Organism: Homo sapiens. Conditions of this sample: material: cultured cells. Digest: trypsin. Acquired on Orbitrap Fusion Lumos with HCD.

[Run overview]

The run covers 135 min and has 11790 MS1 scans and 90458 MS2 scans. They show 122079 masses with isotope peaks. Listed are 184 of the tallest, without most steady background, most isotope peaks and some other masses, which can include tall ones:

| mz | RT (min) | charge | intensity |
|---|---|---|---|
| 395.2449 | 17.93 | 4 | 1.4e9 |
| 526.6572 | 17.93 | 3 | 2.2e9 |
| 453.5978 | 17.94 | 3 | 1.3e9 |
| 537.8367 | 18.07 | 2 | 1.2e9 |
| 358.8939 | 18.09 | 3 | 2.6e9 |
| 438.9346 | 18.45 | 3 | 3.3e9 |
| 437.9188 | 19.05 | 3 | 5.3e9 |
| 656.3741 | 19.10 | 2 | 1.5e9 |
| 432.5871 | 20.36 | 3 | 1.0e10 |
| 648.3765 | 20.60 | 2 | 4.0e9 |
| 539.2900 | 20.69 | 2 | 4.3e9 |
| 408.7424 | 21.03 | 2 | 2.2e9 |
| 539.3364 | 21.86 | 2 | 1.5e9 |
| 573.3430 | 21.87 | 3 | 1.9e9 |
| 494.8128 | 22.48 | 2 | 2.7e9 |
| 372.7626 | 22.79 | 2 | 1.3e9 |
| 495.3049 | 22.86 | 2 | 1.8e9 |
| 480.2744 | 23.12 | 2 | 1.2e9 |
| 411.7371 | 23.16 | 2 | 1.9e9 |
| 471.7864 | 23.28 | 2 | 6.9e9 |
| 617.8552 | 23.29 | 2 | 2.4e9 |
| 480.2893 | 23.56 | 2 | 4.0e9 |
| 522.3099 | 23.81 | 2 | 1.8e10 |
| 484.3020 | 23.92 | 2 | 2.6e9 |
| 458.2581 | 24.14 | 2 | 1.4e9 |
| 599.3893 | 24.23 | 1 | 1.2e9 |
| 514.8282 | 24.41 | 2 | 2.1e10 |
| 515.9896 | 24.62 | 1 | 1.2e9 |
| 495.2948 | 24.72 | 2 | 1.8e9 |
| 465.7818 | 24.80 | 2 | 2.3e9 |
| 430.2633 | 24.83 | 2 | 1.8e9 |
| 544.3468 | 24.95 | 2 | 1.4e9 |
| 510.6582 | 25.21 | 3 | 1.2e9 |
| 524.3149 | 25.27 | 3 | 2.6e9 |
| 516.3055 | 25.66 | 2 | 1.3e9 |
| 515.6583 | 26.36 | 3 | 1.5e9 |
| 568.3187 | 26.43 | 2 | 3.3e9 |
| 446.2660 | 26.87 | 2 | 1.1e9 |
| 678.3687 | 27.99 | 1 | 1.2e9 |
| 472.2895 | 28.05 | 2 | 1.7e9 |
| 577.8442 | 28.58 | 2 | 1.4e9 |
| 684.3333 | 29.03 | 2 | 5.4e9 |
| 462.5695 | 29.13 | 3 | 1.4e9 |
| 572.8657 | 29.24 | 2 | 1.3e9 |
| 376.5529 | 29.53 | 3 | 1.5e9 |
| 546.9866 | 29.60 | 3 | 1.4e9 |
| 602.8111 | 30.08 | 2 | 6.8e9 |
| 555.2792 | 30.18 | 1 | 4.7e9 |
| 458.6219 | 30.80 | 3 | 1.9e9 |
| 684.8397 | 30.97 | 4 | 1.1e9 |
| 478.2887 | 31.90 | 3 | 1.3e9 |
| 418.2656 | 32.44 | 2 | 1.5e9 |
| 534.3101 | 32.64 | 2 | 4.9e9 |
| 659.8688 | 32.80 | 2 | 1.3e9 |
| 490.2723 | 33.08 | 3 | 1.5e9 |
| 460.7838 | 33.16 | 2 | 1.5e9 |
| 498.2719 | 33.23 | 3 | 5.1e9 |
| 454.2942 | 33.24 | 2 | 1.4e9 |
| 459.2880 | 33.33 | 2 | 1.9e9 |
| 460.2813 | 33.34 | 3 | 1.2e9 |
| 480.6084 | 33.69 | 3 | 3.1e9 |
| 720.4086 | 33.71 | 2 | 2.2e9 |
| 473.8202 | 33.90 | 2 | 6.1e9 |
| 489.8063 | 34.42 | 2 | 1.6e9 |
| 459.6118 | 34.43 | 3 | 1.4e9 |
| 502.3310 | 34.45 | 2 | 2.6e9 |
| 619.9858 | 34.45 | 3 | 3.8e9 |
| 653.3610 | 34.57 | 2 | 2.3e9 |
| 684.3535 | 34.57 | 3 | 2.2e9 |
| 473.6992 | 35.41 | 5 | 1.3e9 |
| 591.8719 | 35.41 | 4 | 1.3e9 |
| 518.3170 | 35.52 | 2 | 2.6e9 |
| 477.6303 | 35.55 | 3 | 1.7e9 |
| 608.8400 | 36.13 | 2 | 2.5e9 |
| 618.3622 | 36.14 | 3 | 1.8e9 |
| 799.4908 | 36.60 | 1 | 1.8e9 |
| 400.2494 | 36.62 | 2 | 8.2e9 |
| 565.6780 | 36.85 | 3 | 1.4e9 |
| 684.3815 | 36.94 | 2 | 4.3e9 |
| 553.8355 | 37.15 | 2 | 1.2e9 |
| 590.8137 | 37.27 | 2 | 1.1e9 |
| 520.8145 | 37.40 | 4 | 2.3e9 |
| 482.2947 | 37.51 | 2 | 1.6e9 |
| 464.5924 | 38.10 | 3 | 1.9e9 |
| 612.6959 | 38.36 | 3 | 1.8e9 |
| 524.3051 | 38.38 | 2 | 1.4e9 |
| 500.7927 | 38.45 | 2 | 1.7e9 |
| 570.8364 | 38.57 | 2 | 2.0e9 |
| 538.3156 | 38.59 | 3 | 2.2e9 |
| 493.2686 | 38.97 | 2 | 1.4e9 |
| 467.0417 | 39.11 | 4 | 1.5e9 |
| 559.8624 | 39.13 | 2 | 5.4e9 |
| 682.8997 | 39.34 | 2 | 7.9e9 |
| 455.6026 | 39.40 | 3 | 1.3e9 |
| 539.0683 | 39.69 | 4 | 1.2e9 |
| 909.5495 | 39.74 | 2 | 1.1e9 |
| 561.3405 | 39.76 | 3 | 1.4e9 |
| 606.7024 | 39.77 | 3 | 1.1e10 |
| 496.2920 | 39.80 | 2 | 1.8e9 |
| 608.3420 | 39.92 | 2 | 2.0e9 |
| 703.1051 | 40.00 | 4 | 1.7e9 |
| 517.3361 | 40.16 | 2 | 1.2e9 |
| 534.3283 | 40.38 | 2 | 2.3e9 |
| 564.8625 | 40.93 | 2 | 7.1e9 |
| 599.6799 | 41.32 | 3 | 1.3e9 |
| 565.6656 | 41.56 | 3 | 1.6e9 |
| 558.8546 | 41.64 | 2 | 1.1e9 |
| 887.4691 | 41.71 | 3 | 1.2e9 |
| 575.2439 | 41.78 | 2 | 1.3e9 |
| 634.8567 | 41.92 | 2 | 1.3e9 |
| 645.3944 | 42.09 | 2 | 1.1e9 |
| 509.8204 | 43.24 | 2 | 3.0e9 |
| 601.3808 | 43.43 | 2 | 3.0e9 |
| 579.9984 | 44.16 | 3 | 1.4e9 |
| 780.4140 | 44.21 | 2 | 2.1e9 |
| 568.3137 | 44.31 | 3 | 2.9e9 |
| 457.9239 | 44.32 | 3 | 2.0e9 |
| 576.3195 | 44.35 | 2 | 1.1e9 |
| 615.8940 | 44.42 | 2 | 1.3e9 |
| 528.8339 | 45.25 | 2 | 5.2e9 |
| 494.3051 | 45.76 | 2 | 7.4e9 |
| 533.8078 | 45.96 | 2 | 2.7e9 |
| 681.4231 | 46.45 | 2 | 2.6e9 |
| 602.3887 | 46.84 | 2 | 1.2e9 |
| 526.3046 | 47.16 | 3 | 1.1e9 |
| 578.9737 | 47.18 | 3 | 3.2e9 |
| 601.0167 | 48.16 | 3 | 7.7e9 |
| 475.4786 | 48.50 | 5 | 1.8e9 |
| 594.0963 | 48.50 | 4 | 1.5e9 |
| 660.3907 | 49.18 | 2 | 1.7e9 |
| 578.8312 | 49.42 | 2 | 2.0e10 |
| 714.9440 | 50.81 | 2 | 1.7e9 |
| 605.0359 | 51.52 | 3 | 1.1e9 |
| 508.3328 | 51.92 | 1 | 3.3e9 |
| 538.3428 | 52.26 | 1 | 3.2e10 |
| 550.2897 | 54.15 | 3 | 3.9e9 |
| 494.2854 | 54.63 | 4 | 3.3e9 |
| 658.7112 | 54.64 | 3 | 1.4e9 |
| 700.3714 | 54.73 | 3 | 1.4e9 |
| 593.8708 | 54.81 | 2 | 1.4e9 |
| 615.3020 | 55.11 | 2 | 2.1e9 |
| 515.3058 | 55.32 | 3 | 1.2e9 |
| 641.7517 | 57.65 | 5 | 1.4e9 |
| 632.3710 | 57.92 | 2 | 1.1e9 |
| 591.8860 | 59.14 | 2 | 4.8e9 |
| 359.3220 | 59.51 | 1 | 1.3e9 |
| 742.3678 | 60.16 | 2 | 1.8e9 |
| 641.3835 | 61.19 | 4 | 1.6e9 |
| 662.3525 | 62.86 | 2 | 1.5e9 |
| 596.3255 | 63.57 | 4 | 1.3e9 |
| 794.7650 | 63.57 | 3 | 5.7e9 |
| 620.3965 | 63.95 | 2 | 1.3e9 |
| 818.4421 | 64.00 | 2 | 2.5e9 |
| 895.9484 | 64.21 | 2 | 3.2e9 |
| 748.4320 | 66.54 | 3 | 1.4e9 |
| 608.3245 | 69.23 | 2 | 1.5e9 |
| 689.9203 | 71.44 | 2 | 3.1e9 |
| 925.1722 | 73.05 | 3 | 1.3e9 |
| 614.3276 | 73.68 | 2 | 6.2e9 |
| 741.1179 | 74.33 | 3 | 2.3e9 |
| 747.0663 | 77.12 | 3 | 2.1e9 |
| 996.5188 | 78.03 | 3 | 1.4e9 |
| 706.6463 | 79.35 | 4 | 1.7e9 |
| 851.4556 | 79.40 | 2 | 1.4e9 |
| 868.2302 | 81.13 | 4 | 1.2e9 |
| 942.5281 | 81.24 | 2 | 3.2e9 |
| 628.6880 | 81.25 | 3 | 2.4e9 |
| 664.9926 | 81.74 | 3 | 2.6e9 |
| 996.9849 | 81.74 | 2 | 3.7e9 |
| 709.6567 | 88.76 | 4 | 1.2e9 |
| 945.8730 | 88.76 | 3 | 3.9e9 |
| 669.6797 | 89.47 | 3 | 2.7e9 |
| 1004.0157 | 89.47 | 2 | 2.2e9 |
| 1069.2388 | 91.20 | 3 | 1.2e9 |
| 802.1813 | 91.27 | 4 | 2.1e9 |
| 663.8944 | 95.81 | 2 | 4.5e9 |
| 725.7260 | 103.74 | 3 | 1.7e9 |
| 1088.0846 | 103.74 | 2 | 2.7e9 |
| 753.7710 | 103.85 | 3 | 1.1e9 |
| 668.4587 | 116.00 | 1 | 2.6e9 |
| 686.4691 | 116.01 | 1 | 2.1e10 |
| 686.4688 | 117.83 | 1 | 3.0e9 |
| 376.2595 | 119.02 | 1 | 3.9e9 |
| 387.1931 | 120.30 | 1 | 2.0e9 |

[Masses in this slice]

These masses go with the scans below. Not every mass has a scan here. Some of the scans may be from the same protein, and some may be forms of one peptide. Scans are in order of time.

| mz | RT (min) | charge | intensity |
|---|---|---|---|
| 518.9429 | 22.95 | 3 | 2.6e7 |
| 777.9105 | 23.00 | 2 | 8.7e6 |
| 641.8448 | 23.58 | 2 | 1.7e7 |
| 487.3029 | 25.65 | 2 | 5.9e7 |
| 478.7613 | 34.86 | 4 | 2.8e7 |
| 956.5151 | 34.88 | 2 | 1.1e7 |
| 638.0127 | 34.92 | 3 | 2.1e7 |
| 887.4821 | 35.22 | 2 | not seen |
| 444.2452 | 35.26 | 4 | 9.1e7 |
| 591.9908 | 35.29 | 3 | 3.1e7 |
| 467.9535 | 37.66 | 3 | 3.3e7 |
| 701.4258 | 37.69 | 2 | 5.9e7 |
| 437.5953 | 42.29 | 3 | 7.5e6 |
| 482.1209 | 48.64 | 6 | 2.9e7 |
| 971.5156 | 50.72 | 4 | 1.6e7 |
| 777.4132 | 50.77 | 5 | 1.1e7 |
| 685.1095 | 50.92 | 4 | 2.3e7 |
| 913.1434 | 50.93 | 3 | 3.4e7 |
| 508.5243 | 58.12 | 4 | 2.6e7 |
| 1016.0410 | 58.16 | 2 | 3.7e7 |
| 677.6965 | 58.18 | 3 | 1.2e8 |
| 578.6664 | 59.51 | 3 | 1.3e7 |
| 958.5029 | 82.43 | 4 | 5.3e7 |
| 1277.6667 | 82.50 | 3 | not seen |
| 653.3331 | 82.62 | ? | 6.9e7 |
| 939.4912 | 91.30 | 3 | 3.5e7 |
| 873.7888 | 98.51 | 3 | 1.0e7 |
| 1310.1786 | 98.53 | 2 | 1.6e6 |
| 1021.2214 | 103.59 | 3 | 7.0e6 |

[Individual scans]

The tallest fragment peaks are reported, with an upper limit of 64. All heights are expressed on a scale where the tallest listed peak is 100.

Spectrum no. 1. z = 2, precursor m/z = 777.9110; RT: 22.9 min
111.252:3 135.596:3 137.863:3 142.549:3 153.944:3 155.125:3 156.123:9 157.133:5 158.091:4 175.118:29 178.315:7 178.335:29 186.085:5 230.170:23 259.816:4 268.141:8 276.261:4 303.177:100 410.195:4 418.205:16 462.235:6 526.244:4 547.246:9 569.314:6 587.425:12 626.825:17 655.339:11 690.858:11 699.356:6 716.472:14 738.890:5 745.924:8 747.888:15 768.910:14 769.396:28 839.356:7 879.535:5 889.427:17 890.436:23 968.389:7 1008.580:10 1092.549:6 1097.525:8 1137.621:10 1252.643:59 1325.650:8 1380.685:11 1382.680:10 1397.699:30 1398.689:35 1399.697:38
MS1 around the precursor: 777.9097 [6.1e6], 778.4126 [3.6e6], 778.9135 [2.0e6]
Assignment: (+229.16)-K(+229.16)EYEEDGAR
Match probability: 99%
From: Alpha-centractin (ACTR1A, P61163)
Fragment ions: 175.12 [y1+], 303.18 [y3+], 418.21 [y4+], 547.25 [y5+], 839.36 [y7+], 968.39 [y8+], 587.43 [b1+], 716.47 [b2+], 879.54 [b3+], 1008.58 [b4+], 1137.62 [b5+], 569.31 [b5++], 1252.64 [b6+], 626.83 [b6++], 655.34 [b7++], 1380.69 [b8+], 690.86 [b8++], 158.09 [y1-NH3+], 768.91 [parent-H2O++], 769.40 [parent-NH3++], 230.17 [cleaved tag]

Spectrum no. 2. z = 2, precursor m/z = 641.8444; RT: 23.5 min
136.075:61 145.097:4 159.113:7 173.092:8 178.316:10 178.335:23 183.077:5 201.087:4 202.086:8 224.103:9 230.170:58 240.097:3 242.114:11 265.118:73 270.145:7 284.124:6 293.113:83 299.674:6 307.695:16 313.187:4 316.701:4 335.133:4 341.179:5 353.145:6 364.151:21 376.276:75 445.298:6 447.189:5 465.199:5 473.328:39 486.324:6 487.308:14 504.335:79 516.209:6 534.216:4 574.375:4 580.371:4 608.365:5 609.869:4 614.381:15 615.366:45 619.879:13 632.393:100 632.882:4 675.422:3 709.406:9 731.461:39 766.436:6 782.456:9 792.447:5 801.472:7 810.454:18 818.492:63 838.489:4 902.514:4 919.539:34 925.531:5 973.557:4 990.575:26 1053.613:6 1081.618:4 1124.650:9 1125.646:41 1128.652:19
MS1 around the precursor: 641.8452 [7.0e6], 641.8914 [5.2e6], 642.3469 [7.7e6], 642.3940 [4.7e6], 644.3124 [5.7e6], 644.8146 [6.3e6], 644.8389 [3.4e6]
Assignment: YEATSVQQK(+229.16)
Match probability: 99%
From: Torsin-1A-interacting protein 1 (TOR1AIP1, Q5JTV8)
Fragment ions: 376.28 [y1+], 504.34 [y2+], 632.39 [y3+], 731.46 [y4+], 818.49 [y5+], 919.54 [y6+], 990.58 [y7+], 293.11 [b2+], 364.15 [b3+], 465.20 [b4+], 486.32 [y2-H2O+], 487.31 [y2-NH3+], 614.38 [y3-H2O+], 615.37 [y3-NH3+], 801.47 [y5-NH3+], 902.51 [y6-NH3+], 973.56 [y7-NH3+], 447.19 [b4-H2O+], 534.22 [b5-H2O+], 265.12 [a2+], 145.10 [AT-CO internal], 173.09 [AT internal], 183.08 [EA-H2O internal], 201.09 [EA internal], 136.08 [immonium Y], 230.17 [cleaved tag]

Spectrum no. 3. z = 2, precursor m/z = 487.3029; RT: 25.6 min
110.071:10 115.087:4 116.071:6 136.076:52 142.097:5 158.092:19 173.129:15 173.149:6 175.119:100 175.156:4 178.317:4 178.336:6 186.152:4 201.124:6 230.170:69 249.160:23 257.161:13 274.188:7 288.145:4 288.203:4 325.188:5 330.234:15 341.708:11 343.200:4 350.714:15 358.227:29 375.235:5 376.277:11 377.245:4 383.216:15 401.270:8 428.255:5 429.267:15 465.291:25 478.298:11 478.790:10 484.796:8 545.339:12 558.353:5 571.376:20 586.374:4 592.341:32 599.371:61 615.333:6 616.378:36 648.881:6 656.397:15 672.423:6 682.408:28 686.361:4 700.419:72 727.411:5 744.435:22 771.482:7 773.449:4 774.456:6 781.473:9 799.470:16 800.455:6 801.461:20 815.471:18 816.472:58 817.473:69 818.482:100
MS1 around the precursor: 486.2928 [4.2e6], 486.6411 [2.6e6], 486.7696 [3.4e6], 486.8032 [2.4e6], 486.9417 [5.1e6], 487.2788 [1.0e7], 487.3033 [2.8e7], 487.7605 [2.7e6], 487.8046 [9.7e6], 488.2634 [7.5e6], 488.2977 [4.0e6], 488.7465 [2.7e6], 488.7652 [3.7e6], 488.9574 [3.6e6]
Assignment: (+229.16)-QAGITVR
Match probability: 95%
From: Plasma membrane calcium-transporting ATPase 4 (ATP2B4, P23634)
Fragment ions: 175.12 [y1+], 274.19 [y2+], 375.24 [y3+], 545.34 [y5+], 616.38 [y6+], 358.23 [b1+], 429.27 [b2+], 599.37 [b4+], 700.42 [b5+], 158.09 [y1-NH3+], 257.16 [y2-NH3+], 682.41 [b5-H2O+], 781.47 [b6-H2O+], 330.23 [a1+], 401.27 [a2+], 571.38 [a4+], 672.42 [a5+], 478.30 [parent-H2O++], 478.79 [parent-NH3++], 343.20 [AGIT internal], 230.17 [cleaved tag]

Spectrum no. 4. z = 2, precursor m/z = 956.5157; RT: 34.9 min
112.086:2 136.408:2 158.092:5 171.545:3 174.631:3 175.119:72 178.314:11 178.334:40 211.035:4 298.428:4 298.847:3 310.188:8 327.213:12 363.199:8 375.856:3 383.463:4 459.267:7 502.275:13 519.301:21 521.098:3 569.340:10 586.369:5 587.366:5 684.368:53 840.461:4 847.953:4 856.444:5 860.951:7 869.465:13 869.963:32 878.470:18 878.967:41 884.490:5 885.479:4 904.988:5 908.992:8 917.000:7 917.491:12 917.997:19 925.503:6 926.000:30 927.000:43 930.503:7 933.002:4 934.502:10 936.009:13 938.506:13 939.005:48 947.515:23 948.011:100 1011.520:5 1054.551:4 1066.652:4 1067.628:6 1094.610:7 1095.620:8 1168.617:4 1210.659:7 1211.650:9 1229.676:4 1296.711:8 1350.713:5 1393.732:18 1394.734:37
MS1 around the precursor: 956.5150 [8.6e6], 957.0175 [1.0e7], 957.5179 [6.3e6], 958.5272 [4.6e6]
Assignment: IGRIEDVTPIPSDSTRR
Match probability: 85%
From: Small ribosomal subunit protein uS11 (RPS14, P62263)
Fragment ions: 175.12 [y1+], 519.30 [y4+], 327.21 [b3+], 569.34 [b5+], 684.37 [b6+], 884.49 [b8+], 1094.61 [b10+], 1393.73 [b13+], 869.47 [b16++], 158.09 [y1-NH3+], 502.28 [y4-NH3+], 1011.52 [y9-NH3+], 1210.66 [y11-H2O+], 1211.65 [y11-NH3+], 310.19 [b3-NH3+], 860.95 [b16-NH3++], 947.52 [parent-H2O++], 948.01 [parent-NH3++], 112.09 [immonium R-NH3], 1095.62 [b10+ 13C]

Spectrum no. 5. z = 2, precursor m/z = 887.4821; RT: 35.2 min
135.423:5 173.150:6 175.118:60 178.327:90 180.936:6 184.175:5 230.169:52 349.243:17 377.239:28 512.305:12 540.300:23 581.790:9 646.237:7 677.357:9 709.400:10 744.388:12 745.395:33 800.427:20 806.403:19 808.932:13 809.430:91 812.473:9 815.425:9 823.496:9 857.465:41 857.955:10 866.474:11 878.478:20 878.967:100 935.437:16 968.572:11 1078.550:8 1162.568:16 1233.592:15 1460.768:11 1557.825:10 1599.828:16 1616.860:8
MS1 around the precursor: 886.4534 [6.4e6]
Assignment: (+229.16)-FYHEELNAPIRR
Match probability: 99%
From: Splicing factor C9orf78 (C9orf78, Q9NZ63)
Fragment ions: 175.12 [y1+], 968.57 [y8+], 377.24 [b1+], 540.30 [b2+], 677.36 [b3+], 806.40 [b4+], 935.44 [b5+], 1162.57 [b7+], 581.79 [b7++], 1233.59 [b8+], 1599.83 [b11+], 800.43 [b11++], 709.40 [y6-NH3+], 349.24 [a1+], 512.31 [a2+], 878.48 [parent-H2O++], 878.97 [parent-NH3++], 230.17 [cleaved tag]

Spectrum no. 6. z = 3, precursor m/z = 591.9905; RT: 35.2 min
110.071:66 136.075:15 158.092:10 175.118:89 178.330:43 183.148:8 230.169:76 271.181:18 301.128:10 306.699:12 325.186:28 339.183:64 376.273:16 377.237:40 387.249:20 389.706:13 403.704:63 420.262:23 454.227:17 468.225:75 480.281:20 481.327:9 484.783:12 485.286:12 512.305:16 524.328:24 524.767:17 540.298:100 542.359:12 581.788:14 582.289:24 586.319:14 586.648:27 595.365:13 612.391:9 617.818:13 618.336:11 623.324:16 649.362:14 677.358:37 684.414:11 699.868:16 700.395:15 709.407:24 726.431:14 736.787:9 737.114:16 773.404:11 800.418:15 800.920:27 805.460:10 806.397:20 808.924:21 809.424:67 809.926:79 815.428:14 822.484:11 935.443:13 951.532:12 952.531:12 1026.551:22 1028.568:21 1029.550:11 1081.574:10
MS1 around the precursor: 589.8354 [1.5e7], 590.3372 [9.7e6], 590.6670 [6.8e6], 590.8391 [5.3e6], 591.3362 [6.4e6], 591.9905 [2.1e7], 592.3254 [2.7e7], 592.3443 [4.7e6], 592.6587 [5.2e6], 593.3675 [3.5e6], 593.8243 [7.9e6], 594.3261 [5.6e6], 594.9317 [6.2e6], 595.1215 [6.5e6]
Same neutral mass as scan 5, in a different charge state and at about the same time. The peaks in common include scan 5's b1+, b2+, b3+, b4+, b5+, b7++, b11++ and y1+.
Assignment: (+229.16)-FYHEELNAPIRR
Match probability: 99%
From: Splicing factor C9orf78 (C9orf78, Q9NZ63)
Fragment ions: 175.12 [y1+], 271.18 [y4++], 612.39 [y5+], 306.70 [y5++], 726.43 [y6+], 420.26 [y7++], 484.78 [y8++], 377.24 [b1+], 540.30 [b2+], 677.36 [b3+], 339.18 [b3++], 806.40 [b4+], 403.70 [b4++], 935.44 [b5+], 468.23 [b5++], 524.77 [b6++], 581.79 [b7++], 800.42 [b11++], 158.09 [y1-NH3+], 524.33 [y4-NH3+], 595.37 [y5-NH3+], 709.41 [y6-NH3+], 822.48 [y7-NH3+], 951.53 [y8-NH3+], 512.31 [a2+], 649.36 [a3+], 586.32 [parent-NH3+++], 301.13 [YH internal], 110.07 [immonium H], 136.08 [immonium Y], 230.17 [cleaved tag], 485.29 [y8++ 13C], 800.92 [b11++ 13C], 952.53 [y8-NH3+ 13C]

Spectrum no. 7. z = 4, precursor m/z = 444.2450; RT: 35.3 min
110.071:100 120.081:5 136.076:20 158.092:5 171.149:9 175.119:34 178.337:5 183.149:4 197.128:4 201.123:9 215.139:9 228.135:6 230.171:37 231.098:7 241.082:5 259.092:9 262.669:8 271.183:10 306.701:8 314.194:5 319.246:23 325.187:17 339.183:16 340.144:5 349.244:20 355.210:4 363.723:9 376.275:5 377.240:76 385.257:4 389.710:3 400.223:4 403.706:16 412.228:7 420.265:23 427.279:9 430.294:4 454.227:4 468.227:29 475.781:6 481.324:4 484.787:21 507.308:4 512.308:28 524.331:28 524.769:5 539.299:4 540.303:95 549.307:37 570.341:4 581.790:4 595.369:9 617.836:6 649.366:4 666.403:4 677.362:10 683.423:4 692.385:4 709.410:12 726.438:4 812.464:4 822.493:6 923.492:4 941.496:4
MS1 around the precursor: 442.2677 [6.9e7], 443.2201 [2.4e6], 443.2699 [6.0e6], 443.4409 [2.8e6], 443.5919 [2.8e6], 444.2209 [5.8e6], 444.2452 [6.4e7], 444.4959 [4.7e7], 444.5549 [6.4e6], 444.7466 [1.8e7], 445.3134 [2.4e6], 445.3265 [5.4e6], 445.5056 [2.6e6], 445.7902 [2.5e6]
The same neutral mass as scan 6, at another charge and at about the same time. The peaks in common include scan 6's b6++, b7++, y1+, y4++, y5++, y6+, y7++ and y8++.
Assignment: (+229.16)-FYHEELNAPIRR
Match probability: 99%
From: Splicing factor C9orf78 (C9orf78, Q9NZ63)
Fragment ions: 175.12 [y1+], 271.18 [y4++], 306.70 [y5++], 726.44 [y6+], 363.72 [y6++], 420.27 [y7++], 484.79 [y8++], 549.31 [y9++], 617.84 [y10++], 412.23 [y10+++], 377.24 [b1+], 540.30 [b2+], 677.36 [b3+], 339.18 [b3++], 403.71 [b4++], 468.23 [b5++], 524.77 [b6++], 581.79 [b7++], 158.09 [y1-NH3+], 314.19 [y2-NH3+], 427.28 [y3-NH3+], 524.33 [y4-NH3+], 262.67 [y4-NH3++], 595.37 [y5-NH3+], 709.41 [y6-NH3+], 355.21 [y6-NH3++], 822.49 [y7-NH3+], 475.78 [y8-H2O++], 349.24 [a1+], 512.31 [a2+], 649.37 [a3+], 228.14 [LN internal], 231.10 [EE-CO internal], 241.08 [EE-H2O internal], 259.09 [EE internal], 110.07 [immonium H], 120.08 [immonium F], 136.08 [immonium Y], 230.17 [cleaved tag]

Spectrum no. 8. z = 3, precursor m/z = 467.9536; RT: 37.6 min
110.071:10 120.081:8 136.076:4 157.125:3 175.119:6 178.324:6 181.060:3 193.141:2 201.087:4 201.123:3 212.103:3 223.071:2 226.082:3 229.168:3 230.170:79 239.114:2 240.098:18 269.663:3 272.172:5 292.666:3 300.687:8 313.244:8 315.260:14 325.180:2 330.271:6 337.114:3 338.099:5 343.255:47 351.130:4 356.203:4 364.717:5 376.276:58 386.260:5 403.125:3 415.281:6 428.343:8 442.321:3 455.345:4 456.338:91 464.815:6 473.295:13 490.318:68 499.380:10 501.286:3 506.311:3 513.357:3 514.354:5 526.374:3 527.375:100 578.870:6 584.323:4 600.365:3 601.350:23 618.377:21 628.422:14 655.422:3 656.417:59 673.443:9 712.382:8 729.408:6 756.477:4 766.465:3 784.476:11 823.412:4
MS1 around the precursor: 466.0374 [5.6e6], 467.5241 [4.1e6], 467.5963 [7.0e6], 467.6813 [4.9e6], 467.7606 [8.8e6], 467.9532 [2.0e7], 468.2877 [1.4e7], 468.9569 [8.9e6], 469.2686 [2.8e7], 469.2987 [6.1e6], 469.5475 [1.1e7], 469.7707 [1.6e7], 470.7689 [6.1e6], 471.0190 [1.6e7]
Assignment: (+229.16)-LLAEQQNK(+229.16)
Match probability: 99%
From: Splicing factor C9orf78 (C9orf78, Q9NZ63)
Fragment ions: 376.28 [y1+], 490.32 [y2+], 618.38 [y3+], 343.26 [b1+], 456.34 [b2+], 527.38 [b3+], 656.42 [b4+], 784.48 [b5+], 473.30 [y2-NH3+], 600.37 [y3-H2O+], 601.35 [y3-NH3+], 729.41 [y4-NH3+], 766.47 [b5-H2O+], 315.26 [a1+], 428.34 [a2+], 499.38 [a3+], 628.42 [a4+], 756.48 [a5+], 201.09 [AE internal], 230.17 [cleaved tag]

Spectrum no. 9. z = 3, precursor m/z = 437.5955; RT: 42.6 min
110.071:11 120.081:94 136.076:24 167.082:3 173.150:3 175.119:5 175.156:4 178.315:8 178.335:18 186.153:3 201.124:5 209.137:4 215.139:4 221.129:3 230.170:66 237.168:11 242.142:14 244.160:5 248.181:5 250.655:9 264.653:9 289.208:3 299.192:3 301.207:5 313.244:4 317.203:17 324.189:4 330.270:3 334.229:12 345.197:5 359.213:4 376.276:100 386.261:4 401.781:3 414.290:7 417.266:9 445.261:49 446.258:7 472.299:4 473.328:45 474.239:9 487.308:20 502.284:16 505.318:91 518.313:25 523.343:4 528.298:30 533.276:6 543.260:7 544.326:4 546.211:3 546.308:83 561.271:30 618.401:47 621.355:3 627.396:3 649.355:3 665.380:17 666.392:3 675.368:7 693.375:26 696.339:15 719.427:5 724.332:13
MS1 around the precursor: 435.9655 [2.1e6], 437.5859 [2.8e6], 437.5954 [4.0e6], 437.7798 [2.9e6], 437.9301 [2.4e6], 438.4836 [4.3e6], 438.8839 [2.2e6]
Assignment: (+229.16)-SQTFLEK(+229.16)
Match probability: 99%
From: Torsin-1A-interacting protein 1 (TOR1AIP1, Q5JTV8)
Fragment ions: 376.28 [y1+], 505.32 [y2+], 618.40 [y3+], 317.20 [b1+], 445.26 [b2+], 546.31 [b3+], 693.38 [b4+], 487.31 [y2-H2O+], 244.16 [y2-H2O++], 528.30 [b3-H2O+], 675.37 [b4-H2O+], 289.21 [a1+], 417.27 [a2+], 518.31 [a3+], 665.38 [a4+], 120.08 [immonium F], 230.17 [cleaved tag]

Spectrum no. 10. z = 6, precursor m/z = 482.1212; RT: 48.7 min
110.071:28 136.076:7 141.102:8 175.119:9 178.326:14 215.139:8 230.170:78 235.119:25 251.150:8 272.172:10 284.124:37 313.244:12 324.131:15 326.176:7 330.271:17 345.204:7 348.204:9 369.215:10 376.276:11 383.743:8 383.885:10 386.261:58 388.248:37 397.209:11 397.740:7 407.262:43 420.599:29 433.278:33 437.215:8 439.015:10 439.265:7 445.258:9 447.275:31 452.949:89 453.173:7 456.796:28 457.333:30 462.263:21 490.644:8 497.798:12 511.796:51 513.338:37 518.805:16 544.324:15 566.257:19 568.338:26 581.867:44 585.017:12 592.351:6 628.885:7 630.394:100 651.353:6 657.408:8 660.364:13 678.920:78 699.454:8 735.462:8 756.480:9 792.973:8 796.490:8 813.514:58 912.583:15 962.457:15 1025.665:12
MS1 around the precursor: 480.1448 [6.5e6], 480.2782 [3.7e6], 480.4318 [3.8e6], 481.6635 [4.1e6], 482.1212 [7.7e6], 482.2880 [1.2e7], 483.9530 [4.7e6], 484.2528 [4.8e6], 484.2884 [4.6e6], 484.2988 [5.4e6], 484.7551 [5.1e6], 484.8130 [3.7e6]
Assignment: VK(+229.16)LEGHELPADLPPHLVPPSK(+229.16)R
Match probability: 99%
From: EH domain-containing protein 1 (EHD1, Q9H4M9)
Fragment ions: 175.12 [y1+], 813.51 [y5+], 407.26 [y5++], 912.58 [y6+], 456.80 [y6++], 1025.67 [y7+], 513.34 [y7++], 581.87 [y8++], 388.25 [y8+++], 630.39 [y9++], 420.60 [y9+++], 678.92 [y10++], 452.95 [y10+++], 735.46 [y11++], 490.64 [y11+++], 792.97 [y12++], 585.02 [y14+++], 457.33 [b2+], 699.45 [b4+], 756.48 [b5+], 447.28 [b6++], 511.80 [b7++], 568.34 [b8++], 796.49 [y5-NH3+], 235.12 [PH internal], 251.15 [HL internal], 284.12 [PAD internal], 324.13 [EGH internal], 348.20 [PHL internal], 397.21 [LPAD internal], 437.22 [LEGH internal], 445.26 [LPPH internal], 453.17 [EGHE internal], 544.32 [PPHLV internal], 110.07 [immonium H], 230.17 [cleaved tag]

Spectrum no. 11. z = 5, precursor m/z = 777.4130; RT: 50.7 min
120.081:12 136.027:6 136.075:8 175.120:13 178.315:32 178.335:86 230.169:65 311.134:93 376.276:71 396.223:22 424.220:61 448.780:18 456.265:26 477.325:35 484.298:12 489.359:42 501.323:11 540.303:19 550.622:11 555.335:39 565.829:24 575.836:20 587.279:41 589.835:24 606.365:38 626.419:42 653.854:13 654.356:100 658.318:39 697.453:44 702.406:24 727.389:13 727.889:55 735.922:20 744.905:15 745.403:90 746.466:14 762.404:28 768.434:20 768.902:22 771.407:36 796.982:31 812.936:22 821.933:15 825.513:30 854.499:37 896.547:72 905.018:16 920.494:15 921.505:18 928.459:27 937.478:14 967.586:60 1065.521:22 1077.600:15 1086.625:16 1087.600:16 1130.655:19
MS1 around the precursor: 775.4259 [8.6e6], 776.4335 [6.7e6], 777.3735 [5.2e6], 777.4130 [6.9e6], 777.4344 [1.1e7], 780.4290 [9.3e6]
Assignment: (+229.16)-TK(+229.16)SC(+57.02)SGVEFSTSGSSNTDTGK(+229.16)VTGTLETK(+229.16)
Match probability: 99%
From: Non-selective voltage-gated ion channel VDAC2 (VDAC2, P45880)
Fragment ions: 376.28 [y1+], 477.33 [y2+], 606.37 [y3+], 746.47 [y10++], 796.98 [y11++], 854.50 [y12++], 905.02 [y13++], 1077.60 [y17++], 540.30 [b6++], 589.84 [b7++], 654.36 [b8++], 727.89 [b9++], 771.41 [b10++], 821.93 [b11++], 937.48 [b14++], 762.40 [b10-H2O++], 812.94 [b11-H2O++], 928.46 [b14-H2O++], 120.08 [immonium F], 230.17 [cleaved tag]

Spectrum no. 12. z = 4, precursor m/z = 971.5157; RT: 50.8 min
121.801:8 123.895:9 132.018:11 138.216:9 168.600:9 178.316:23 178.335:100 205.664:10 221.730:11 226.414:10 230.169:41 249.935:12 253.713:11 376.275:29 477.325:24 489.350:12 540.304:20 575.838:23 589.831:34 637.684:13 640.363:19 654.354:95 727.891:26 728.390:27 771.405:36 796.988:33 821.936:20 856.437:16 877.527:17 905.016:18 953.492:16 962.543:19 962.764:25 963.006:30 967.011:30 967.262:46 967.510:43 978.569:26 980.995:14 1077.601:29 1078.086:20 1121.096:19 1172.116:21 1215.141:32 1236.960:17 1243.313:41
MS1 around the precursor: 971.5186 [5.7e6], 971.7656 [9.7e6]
The same neutral mass as scan 11, at another charge and at about the same time. The peaks in common include scan 11's b9++, b10++, b11++, y1+, y2+, y11++, y13++ and y17++.
Assignment: (+229.16)-TK(+229.16)SC(+57.02)SGVEFSTSGSSNTDTGK(+229.16)VTGTLETK(+229.16)
Match probability: 99%
From: Non-selective voltage-gated ion channel VDAC2 (VDAC2, P45880)
Fragment ions: 376.28 [y1+], 477.33 [y2+], 877.53 [y6+], 978.57 [y7+], 796.99 [y11++], 905.02 [y13++], 1077.60 [y17++], 1121.10 [y18++], 1215.14 [y20++], 540.30 [b6++], 589.83 [b7++], 654.35 [b8++], 727.89 [b9++], 771.41 [b10++], 821.94 [b11++], 981.00 [b15++], 856.44 [b12-H2O++], 967.01 [parent-H2O++++], 967.26 [parent-NH3++++], 230.17 [cleaved tag], 728.39 [b9++ 13C], 967.51 [parent-NH3++++ 13C]

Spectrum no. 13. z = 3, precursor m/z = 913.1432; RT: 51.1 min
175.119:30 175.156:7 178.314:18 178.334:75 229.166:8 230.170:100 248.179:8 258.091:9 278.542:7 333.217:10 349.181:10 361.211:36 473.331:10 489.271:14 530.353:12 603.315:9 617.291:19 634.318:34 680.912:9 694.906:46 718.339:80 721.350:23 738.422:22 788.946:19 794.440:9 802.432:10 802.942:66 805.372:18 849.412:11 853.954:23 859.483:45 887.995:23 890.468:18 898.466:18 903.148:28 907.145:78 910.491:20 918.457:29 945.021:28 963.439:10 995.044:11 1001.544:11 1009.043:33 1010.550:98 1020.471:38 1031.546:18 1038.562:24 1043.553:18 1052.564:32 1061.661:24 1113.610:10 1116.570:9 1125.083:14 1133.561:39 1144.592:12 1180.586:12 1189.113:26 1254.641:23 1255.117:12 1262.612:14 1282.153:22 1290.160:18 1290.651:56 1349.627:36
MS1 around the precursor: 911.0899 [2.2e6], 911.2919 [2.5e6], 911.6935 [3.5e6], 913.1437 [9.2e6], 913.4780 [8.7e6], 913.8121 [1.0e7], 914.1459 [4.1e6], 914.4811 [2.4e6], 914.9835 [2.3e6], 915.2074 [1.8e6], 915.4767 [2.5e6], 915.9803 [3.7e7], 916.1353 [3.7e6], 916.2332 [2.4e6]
Assignment: (+229.16)-MQNDSILK(+229.16)SELGNQSPSTSSR
Match probability: 99%
From: Torsin-1A-interacting protein 1 (TOR1AIP1, Q5JTV8)
Fragment ions: 175.12 [y1+], 349.18 [y3+], 634.32 [y6+], 721.35 [y7+], 849.41 [y8+], 963.44 [y9+], 1020.47 [y10+], 1133.56 [y11+], 1262.61 [y12+], 1349.63 [y13+], 853.95 [y14++], 910.49 [y15++], 1010.55 [y17++], 1125.08 [y19++], 1189.11 [y20++], 361.21 [b1+], 489.27 [b2+], 603.32 [b3+], 718.34 [b4+], 805.37 [b5+], 918.46 [b6+], 1031.55 [b7+], 694.91 [b8++], 738.42 [b9++], 802.94 [b10++], 859.48 [b11++], 888.00 [b12++], 945.02 [b13++], 1009.04 [b14++], 1052.56 [b15++], 1144.59 [b17++], 1282.15 [b20++], 617.29 [y6-NH3+], 1001.54 [y17-H2O++], 1116.57 [y19-NH3++], 1180.59 [y20-NH3++], 794.44 [b10-NH3++], 1043.55 [b15-H2O++], 333.22 [a1+], 890.47 [a6+], 907.15 [parent-H2O+++], 230.17 [cleaved tag]

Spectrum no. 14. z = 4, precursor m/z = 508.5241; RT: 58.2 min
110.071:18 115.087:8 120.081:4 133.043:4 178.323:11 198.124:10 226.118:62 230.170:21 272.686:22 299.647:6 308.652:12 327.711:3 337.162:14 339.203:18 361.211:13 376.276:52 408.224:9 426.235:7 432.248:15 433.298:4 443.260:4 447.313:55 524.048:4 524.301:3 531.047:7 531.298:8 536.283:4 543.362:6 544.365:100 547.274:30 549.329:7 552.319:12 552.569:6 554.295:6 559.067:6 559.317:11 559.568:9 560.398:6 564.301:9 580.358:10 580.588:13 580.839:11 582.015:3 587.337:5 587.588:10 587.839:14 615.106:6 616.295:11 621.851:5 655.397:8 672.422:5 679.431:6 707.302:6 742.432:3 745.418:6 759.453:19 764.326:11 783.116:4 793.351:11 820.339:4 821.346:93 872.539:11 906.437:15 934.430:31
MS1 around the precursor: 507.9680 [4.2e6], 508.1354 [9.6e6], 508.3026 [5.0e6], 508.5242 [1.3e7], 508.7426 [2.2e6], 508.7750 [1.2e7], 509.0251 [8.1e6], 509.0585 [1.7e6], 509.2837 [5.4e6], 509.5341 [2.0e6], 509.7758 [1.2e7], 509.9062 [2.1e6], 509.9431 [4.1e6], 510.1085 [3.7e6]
Assignment: (+229.16)-MADC(+57.02)GGLPQISQPAK(+229.16)
Match probability: 99%
From: Protein NDRG1 (NDRG1, Q92597)
Fragment ions: 376.28 [y1+], 447.31 [y2+], 544.37 [y3+], 272.69 [y3++], 672.42 [y4+], 759.45 [y5+], 872.54 [y6+], 549.33 [y8++], 361.21 [b1+], 432.25 [b2+], 547.27 [b3+], 707.30 [b4+], 764.33 [b5+], 821.35 [b6+], 934.43 [b7+], 655.40 [y4-NH3+], 742.43 [y5-NH3+], 793.35 [a6+], 906.44 [a7+], 198.12 [PQ-CO internal], 226.12 [PQ internal], 339.20 [LPQ internal], 426.24 [PQIS internal], 554.30 [PQISQ internal], 133.04 [immonium C(cam)], 230.17 [cleaved tag]

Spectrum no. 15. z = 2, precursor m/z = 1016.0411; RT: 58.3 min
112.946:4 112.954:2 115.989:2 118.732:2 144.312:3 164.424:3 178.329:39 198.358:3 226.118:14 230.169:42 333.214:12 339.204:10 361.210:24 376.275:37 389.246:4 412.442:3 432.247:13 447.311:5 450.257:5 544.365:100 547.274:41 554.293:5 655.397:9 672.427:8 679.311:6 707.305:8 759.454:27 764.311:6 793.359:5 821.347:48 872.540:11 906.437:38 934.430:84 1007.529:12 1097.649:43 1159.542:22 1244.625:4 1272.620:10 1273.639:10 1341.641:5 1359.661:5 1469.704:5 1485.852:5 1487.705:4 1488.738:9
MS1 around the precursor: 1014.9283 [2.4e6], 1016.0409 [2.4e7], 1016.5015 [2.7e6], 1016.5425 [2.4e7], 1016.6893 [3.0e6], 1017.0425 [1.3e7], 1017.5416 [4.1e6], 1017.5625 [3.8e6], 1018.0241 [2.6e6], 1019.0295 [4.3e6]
The same neutral mass as scan 14, in a different charge state and at about the same time. The peaks in common include scan 14's b6+, b7+, y1+, y2+, y3+, y4+, y5+ and y6+.
Assignment: (+229.16)-MADC(+57.02)GGLPQISQPAK(+229.16)
Match probability: 99%
From: Protein NDRG1 (NDRG1, Q92597)
Fragment ions: 376.28 [y1+], 447.31 [y2+], 544.37 [y3+], 672.43 [y4+], 759.45 [y5+], 872.54 [y6+], 1097.65 [y8+], 361.21 [b1+], 432.25 [b2+], 547.27 [b3+], 707.31 [b4+], 821.35 [b6+], 934.43 [b7+], 1159.54 [b9+], 1272.62 [b10+], 1359.66 [b11+], 1487.71 [b12+], 655.40 [y4-NH3+], 1341.64 [b11-H2O+], 1469.70 [b12-H2O+], 333.21 [a1+], 679.31 [a4+], 906.44 [a7+], 1244.63 [a10+], 1007.53 [parent-NH3++], 226.12 [PQ internal], 339.20 [LPQ internal], 554.29 [PQISQ internal], 230.17 [cleaved tag]

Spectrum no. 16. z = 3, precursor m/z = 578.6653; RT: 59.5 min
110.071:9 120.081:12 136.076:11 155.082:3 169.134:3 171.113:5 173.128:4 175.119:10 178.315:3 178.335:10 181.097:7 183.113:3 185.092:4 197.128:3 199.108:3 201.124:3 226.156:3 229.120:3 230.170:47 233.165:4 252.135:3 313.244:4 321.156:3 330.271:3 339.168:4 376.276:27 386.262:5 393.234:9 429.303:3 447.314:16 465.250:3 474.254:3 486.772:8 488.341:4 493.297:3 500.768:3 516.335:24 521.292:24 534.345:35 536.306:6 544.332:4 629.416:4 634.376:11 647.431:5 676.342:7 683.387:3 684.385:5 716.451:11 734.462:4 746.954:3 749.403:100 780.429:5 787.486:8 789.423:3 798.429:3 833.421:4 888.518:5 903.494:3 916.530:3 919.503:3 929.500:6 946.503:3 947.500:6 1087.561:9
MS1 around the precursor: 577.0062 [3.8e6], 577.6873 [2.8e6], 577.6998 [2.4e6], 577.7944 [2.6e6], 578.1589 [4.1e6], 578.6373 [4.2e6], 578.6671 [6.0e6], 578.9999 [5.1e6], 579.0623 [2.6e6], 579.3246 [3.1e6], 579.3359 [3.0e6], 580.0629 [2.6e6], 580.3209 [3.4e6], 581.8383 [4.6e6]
Assignment: (+229.16)-YQLDPTAS(-18.01)ISAK(+229.16)
Match probability: 65%
Next best: (+229.16)-YQLDPT(-18.01)ASISAK(+229.16) (10%)
The peaks do not settle the modification site.
From: Non-selective voltage-gated ion channel VDAC2 (VDAC2, P45880), if the peptide is right
Fragment ions (best match): 376.28 [y1+], 447.31 [y2+], 534.35 [y3+], 647.43 [y4+], 716.45 [y5+], 787.49 [y6+], 493.30 [y8++], 393.23 [b1+], 521.29 [b2+], 634.38 [b3+], 749.40 [b4+], 947.50 [b6+], 1087.56 [b8+], 429.30 [y2-H2O+], 516.34 [y3-H2O+], 629.42 [y4-H2O+], 929.50 [b6-H2O+], 919.50 [a6+], 171.11 [PT-CO internal], 173.13 [IS-CO internal], 181.10 [PT-H2O internal], 183.11 [S(-18.01)I internal], 199.11 [PT internal], 201.12 [IS internal], 229.12 [LD internal], 339.17 [PTAS(-18.01) internal], 136.08 [immonium Y], 230.17 [cleaved tag]

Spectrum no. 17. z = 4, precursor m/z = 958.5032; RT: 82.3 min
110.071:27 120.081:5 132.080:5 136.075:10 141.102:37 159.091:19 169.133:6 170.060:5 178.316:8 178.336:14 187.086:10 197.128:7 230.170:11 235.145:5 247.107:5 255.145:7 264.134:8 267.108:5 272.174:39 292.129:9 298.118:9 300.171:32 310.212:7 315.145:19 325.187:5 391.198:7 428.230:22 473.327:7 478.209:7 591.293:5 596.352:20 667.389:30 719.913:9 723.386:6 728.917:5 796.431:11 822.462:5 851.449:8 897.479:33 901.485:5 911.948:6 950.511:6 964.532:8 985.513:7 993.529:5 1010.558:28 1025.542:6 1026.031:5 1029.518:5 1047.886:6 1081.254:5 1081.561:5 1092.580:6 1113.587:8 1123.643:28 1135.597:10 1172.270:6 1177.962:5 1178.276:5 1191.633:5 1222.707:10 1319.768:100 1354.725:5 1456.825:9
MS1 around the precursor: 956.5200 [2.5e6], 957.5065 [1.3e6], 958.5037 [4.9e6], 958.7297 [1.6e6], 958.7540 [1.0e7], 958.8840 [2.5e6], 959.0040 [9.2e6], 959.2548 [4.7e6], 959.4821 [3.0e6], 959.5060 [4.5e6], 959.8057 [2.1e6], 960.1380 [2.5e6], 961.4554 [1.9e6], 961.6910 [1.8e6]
Assignment: IWQYVYSK(+229.16)DQLQTFSEEHPVLLTEAPLNPR
Match probability: 99%
From: Alpha-centractin (ACTR1A, P61163)
Fragment ions: 272.17 [y2+], 596.35 [y5+], 667.39 [y6+], 796.43 [y7+], 897.48 [y8+], 1010.56 [y9+], 1123.64 [y10+], 1222.71 [y11+], 1319.77 [y12+], 1456.83 [y13+], 728.92 [y13++], 901.49 [y16++], 1025.54 [y18++], 993.53 [y24+++], 1047.89 [y25+++], 300.17 [b2+], 428.23 [b3+], 591.29 [b4+], 255.15 [y2-NH3+], 719.91 [y13-H2O++], 169.13 [PV-CO internal], 197.13 [PV internal], 264.13 [QY-CO internal], 267.11 [EH internal], 292.13 [QY internal], 310.21 [PVL internal], 315.15 [WQ internal], 325.19 [PLN internal], 391.20 [QYV internal], 478.21 [WQY internal], 723.39 [YSK(+229.16)D internal], 110.07 [immonium H], 120.08 [immonium F], 136.08 [immonium Y], 159.09 [immonium W], 230.17 [cleaved tag]

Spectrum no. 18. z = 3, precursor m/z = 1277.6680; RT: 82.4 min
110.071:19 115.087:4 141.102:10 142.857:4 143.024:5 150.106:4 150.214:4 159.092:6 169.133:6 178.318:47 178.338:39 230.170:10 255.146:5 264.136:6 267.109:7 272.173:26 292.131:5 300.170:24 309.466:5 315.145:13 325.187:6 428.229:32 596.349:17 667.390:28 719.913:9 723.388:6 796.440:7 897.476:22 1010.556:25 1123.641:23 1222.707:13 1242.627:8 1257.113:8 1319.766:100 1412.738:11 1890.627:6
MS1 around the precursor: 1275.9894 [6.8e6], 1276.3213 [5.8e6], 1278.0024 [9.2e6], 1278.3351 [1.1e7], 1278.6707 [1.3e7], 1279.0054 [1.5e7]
Same neutral mass as scan 17, at another charge and at about the same time. Shared peaks include that scan's y5+, y6+, y7+, y8+, y9+, y10+, y11+ and y12+.
Assignment: IWQYVYSK(+229.16)DQLQTFSEEHPVLLTEAPLNPR
Match probability: 90%
From: Alpha-centractin (ACTR1A, P61163)
Fragment ions: 272.17 [y2+], 596.35 [y5+], 667.39 [y6+], 796.44 [y7+], 897.48 [y8+], 1010.56 [y9+], 1123.64 [y10+], 1222.71 [y11+], 1319.77 [y12+], 300.17 [b2+], 428.23 [b3+], 1412.74 [b9+], 255.15 [y2-NH3+], 719.91 [y13-H2O++], 264.14 [QY-CO internal], 267.11 [EH internal], 292.13 [QY internal], 315.15 [WQ internal], 325.19 [PLN internal], 723.39 [YSK(+229.16)D internal], 110.07 [immonium H], 159.09 [immonium W], 230.17 [cleaved tag]

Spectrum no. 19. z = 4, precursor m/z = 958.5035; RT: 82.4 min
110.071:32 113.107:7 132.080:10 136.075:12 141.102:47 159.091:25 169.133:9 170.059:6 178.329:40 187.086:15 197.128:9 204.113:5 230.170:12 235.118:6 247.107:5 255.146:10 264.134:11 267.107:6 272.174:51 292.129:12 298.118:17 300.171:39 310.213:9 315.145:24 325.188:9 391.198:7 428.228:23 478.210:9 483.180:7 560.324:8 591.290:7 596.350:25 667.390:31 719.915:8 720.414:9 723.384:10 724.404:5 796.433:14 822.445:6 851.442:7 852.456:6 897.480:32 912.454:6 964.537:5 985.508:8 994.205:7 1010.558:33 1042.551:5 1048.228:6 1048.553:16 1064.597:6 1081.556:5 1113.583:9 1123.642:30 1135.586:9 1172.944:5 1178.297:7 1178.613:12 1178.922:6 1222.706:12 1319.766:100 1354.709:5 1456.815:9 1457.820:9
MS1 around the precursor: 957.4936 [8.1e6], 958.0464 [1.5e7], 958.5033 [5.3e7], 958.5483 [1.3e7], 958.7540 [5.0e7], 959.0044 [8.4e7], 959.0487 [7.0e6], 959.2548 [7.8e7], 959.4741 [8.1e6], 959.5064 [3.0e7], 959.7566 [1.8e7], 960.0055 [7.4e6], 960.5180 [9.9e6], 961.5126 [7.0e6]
Same precursor as scan 17 and at about the same time. Shared peaks include scan 17's y6+, y7+, y8+, y9+, y10+, y11+, y12+ and y13+.
Assignment: IWQYVYSK(+229.16)DQLQTFSEEHPVLLTEAPLNPR
Match probability: 90%
From: Alpha-centractin (ACTR1A, P61163)
Fragment ions: 272.17 [y2+], 596.35 [y5+], 667.39 [y6+], 796.43 [y7+], 897.48 [y8+], 1010.56 [y9+], 1123.64 [y10+], 1222.71 [y11+], 1319.77 [y12+], 1456.82 [y13+], 964.54 [y23+++], 300.17 [b2+], 428.23 [b3+], 591.29 [b4+], 255.15 [y2-NH3+], 719.92 [y13-H2O++], 720.41 [y13-NH3++], 169.13 [PV-CO internal], 197.13 [PV internal], 235.12 [HP internal], 264.13 [QY-CO internal], 267.11 [EH internal], 292.13 [QY internal], 310.21 [PVL internal], 315.15 [WQ internal], 325.19 [PLN internal], 391.20 [QYV internal], 478.21 [WQY internal], 483.18 [SEEH internal], 560.32 [SK(+229.16)D internal], 723.38 [YSK(+229.16)D internal], 110.07 [immonium H], 136.08 [immonium Y], 159.09 [immonium W], 230.17 [cleaved tag], 1457.82 [y13+ 13C]

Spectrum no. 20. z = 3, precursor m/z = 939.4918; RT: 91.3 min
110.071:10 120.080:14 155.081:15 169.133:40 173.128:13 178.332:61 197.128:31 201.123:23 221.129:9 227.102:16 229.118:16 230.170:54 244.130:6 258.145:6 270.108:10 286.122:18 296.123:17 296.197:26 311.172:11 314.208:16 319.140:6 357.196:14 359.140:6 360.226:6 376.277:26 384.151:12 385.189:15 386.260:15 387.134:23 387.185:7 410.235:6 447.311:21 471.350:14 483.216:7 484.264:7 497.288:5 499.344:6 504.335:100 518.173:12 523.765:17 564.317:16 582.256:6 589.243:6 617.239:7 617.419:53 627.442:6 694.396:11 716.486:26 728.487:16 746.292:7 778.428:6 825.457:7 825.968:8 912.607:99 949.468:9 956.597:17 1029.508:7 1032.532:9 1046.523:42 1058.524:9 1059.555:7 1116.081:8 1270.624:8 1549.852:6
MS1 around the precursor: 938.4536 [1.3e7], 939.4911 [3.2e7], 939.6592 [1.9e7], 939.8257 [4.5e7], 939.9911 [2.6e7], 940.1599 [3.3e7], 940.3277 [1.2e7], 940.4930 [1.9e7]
Assignment: SILIDESTQATEPEC(+57.02)MVPVVLGAK(+229.16)
Match probability: 90%
From: Regulator of nonsense transcripts 1 (UPF1, Q92900)
Fragment ions: 376.28 [y1+], 447.31 [y2+], 504.34 [y3+], 617.42 [y4+], 716.49 [y5+], 912.61 [y7+], 201.12 [b2+], 314.21 [b3+], 1058.52 [b10+], 296.20 [b3-H2O+], 1270.62 [b12-H2O+], 173.13 [a2+], 387.13 [PEC(+57.02) internal], 518.17 [PEC(+57.02)M internal], 617.24 [PEC(+57.02)MV internal], 230.17 [cleaved tag]

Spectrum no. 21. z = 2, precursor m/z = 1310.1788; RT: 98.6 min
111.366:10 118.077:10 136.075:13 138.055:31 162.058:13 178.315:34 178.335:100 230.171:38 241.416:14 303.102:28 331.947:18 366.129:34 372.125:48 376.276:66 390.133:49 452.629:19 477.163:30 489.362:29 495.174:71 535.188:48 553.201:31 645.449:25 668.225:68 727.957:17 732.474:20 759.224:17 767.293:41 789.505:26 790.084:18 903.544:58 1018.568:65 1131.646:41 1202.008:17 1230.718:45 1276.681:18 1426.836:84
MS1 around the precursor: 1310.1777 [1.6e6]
Assignment: (+42.01)-MESYDVIANQPVVIDNGSGVIK(+229.16)
Match probability: 99%
From: Alpha-centractin (ACTR1A, P61163)
Fragment ions: 376.28 [y1+], 489.36 [y2+], 645.45 [y4+], 732.47 [y5+], 789.51 [y6+], 903.54 [y7+], 1018.57 [y8+], 1131.65 [y9+], 1230.72 [y10+], 1426.84 [y12+], 303.10 [b2+], 390.13 [b3+], 553.20 [b4+], 668.23 [b5+], 767.29 [b6+], 372.13 [b3-H2O+], 535.19 [b4-H2O+], 366.13 [SYD internal], 495.17 [ESYD internal], 136.08 [immonium Y], 230.17 [cleaved tag]

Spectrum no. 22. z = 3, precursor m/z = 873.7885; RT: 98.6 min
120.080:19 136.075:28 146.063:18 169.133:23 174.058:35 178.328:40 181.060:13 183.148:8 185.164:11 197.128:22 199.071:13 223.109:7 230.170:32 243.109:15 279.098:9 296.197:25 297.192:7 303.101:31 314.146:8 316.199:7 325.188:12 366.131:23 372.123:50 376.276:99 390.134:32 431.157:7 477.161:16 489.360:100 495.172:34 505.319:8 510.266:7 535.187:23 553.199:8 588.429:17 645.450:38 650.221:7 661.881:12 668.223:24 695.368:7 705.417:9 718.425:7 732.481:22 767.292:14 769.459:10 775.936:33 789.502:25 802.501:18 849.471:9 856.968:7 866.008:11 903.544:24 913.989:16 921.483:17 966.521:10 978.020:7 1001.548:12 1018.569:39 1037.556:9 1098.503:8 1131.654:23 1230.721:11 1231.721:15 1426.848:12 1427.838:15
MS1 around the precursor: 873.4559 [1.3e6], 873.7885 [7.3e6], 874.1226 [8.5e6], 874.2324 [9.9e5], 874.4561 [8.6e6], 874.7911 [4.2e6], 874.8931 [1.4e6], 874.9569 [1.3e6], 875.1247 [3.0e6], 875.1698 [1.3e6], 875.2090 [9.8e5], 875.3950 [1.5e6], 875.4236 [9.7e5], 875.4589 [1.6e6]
The same neutral mass as scan 21, in a different charge state and at about the same time. Shared peaks include scan 21's y4+, y5+, y6+, y7+, y8+, y9+, y10+ and y12+.
Assignment: (+42.01)-MESYDVIANQPVVIDNGSGVIK(+229.16)
Match probability: 99%
From: Alpha-centractin (ACTR1A, P61163)
Fragment ions: 376.28 [y1+], 489.36 [y2+], 588.43 [y3+], 645.45 [y4+], 732.48 [y5+], 789.50 [y6+], 903.54 [y7+], 1018.57 [y8+], 1131.65 [y9+], 1230.72 [y10+], 1426.85 [y12+], 174.06 [b1+], 303.10 [b2+], 390.13 [b3+], 553.20 [b4+], 668.22 [b5+], 767.29 [b6+], 1001.55 [y8-NH3+], 705.42 [y12-NH3++], 372.12 [b3-H2O+], 535.19 [b4-H2O+], 146.06 [a1+], 169.13 [PV-CO internal], 197.13 [PV internal], 243.11 [NQ internal], 279.10 [YD internal], 296.20 [PVV internal], 314.15 [ANQ internal], 325.19 [QPV internal], 366.13 [SYD internal], 495.17 [ESYD internal], 136.08 [immonium Y], 230.17 [cleaved tag], 1231.72 [y10+ 13C]

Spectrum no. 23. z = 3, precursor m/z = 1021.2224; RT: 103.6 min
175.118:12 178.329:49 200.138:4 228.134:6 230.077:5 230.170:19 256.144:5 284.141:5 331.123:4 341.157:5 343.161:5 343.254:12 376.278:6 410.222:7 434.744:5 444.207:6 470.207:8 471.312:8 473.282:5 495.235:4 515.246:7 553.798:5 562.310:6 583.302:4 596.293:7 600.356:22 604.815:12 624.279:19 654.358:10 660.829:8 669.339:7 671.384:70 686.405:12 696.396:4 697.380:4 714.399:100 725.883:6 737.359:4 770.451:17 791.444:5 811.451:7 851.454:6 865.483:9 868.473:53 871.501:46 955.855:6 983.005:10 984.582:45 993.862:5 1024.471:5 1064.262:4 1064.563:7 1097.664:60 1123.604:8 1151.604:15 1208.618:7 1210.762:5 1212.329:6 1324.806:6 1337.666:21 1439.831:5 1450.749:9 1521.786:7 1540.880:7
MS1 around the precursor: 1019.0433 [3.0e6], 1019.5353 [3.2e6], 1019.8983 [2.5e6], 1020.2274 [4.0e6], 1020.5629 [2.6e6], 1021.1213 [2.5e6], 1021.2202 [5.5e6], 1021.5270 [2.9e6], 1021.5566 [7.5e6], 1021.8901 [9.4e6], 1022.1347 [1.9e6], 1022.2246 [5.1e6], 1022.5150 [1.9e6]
Assignment: (+229.16)-IQENPGPWGELATDNIILTVPTANLR
Match probability: 99%
From: TRPM8 channel-associated factor 1 (TCAF1, Q9Y4C2)
Fragment ions: 175.12 [y1+], 473.28 [y4+], 671.38 [y6+], 770.45 [y7+], 871.50 [y8+], 984.58 [y9+], 1097.66 [y10+], 1210.76 [y11+], 1324.81 [y12+], 1439.83 [y13+], 1540.88 [y14+], 343.25 [b1+], 471.31 [b2+], 600.36 [b3+], 714.40 [b4+], 811.45 [b5+], 868.47 [b6+], 1151.60 [b8+], 1208.62 [b9+], 1337.67 [b10+], 1450.75 [b11+], 1521.79 [b12+], 654.36 [y6-NH3+], 851.45 [b6-NH3+], 686.41 [a4+], 1123.60 [a8+], 200.14 [NI-CO internal], 228.13 [NI internal], 230.08 [DN internal], 256.14 [PW-CO internal], 284.14 [PW internal], 331.12 [TDN internal], 343.16 [DNI internal], 444.21 [TDNI internal], 470.21 [PWGE internal], 495.24 [PGPWG internal], 624.28 [PGPWGE internal], 230.17 [cleaved tag]

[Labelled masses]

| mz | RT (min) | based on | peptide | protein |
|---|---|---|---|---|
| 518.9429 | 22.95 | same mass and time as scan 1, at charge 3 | (+229.16)-K(+229.16)EYEEDGAR | ACTR1A |
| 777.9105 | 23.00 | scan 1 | (+229.16)-K(+229.16)EYEEDGAR | ACTR1A |
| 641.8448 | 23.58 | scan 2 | YEATSVQQK(+229.16) | TOR1AIP1 |
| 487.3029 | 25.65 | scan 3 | (+229.16)-QAGITVR | ATP2B4 |
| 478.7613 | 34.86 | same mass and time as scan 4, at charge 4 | IGRIEDVTPIPSDSTRR | RPS14 |
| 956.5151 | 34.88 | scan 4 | IGRIEDVTPIPSDSTRR | RPS14 |
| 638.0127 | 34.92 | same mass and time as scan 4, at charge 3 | IGRIEDVTPIPSDSTRR | RPS14 |
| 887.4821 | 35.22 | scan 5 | (+229.16)-FYHEELNAPIRR | C9orf78 |
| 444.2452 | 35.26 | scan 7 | (+229.16)-FYHEELNAPIRR | C9orf78 |
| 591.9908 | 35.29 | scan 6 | (+229.16)-FYHEELNAPIRR | C9orf78 |
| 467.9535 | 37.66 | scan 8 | (+229.16)-LLAEQQNK(+229.16) | C9orf78 |
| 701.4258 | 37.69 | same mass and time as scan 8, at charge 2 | (+229.16)-LLAEQQNK(+229.16) | C9orf78 |
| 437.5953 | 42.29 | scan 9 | (+229.16)-SQTFLEK(+229.16) | TOR1AIP1 |
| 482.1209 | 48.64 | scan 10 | VK(+229.16)LEGHELPADLPPHLVPPSK(+229.16)R | EHD1 |
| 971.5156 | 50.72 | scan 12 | (+229.16)-TK(+229.16)SC(+57.02)SGVEFSTSGSSNTDTGK(+229.16)VTGTLETK(+229.16) | VDAC2 |
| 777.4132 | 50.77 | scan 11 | (+229.16)-TK(+229.16)SC(+57.02)SGVEFSTSGSSNTDTGK(+229.16)VTGTLETK(+229.16) | VDAC2 |
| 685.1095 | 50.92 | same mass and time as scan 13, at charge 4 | (+229.16)-MQNDSILK(+229.16)SELGNQSPSTSSR | TOR1AIP1 |
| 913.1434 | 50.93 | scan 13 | (+229.16)-MQNDSILK(+229.16)SELGNQSPSTSSR | TOR1AIP1 |
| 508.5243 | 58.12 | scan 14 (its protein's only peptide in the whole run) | (+229.16)-MADC(+57.02)GGLPQISQPAK(+229.16) | NDRG1 (rests on one peptide) |
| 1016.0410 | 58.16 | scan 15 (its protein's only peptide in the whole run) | (+229.16)-MADC(+57.02)GGLPQISQPAK(+229.16) | NDRG1 (rests on one peptide) |
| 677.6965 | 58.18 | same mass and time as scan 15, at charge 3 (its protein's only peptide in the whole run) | (+229.16)-MADC(+57.02)GGLPQISQPAK(+229.16) | NDRG1 (rests on one peptide) |
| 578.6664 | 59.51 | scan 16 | (+229.16)-YQLDPTAS(-18.01)ISAK(+229.16) (uncertain) | VDAC2, if the peptide is right |
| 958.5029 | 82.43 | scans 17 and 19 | IWQYVYSK(+229.16)DQLQTFSEEHPVLLTEAPLNPR | ACTR1A |
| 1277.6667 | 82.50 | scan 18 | IWQYVYSK(+229.16)DQLQTFSEEHPVLLTEAPLNPR | ACTR1A |
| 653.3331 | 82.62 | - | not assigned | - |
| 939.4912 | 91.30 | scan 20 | SILIDESTQATEPEC(+57.02)MVPVVLGAK(+229.16) | UPF1 |
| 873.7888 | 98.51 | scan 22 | (+42.01)-MESYDVIANQPVVIDNGSGVIK(+229.16) | ACTR1A |
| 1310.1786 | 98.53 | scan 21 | (+42.01)-MESYDVIANQPVVIDNGSGVIK(+229.16) | ACTR1A |
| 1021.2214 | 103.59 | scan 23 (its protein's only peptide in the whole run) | (+229.16)-IQENPGPWGELATDNIILTVPTANLR | TCAF1 (rests on one peptide) |

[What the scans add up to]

- Scans 1, 17, 18, 19, 21 and 22: 3 peptides of Alpha-centractin (ACTR1A, P61163). These scans cover residues 1-22, 89-118 and 361-369 of its 376 residues.
- Scans 2, 9 and 13: 3 peptides of Torsin-1A-interacting protein 1 (TOR1AIP1, Q5JTV8). These scans cover residues 203-211, 301-321 and 390-396 of its 583 residues.
- Scans 5, 6, 7 and 8: 2 peptides of Splicing factor C9orf78 (C9orf78, Q9NZ63). These scans cover residues 197-204 and 227-238 of its 289 residues.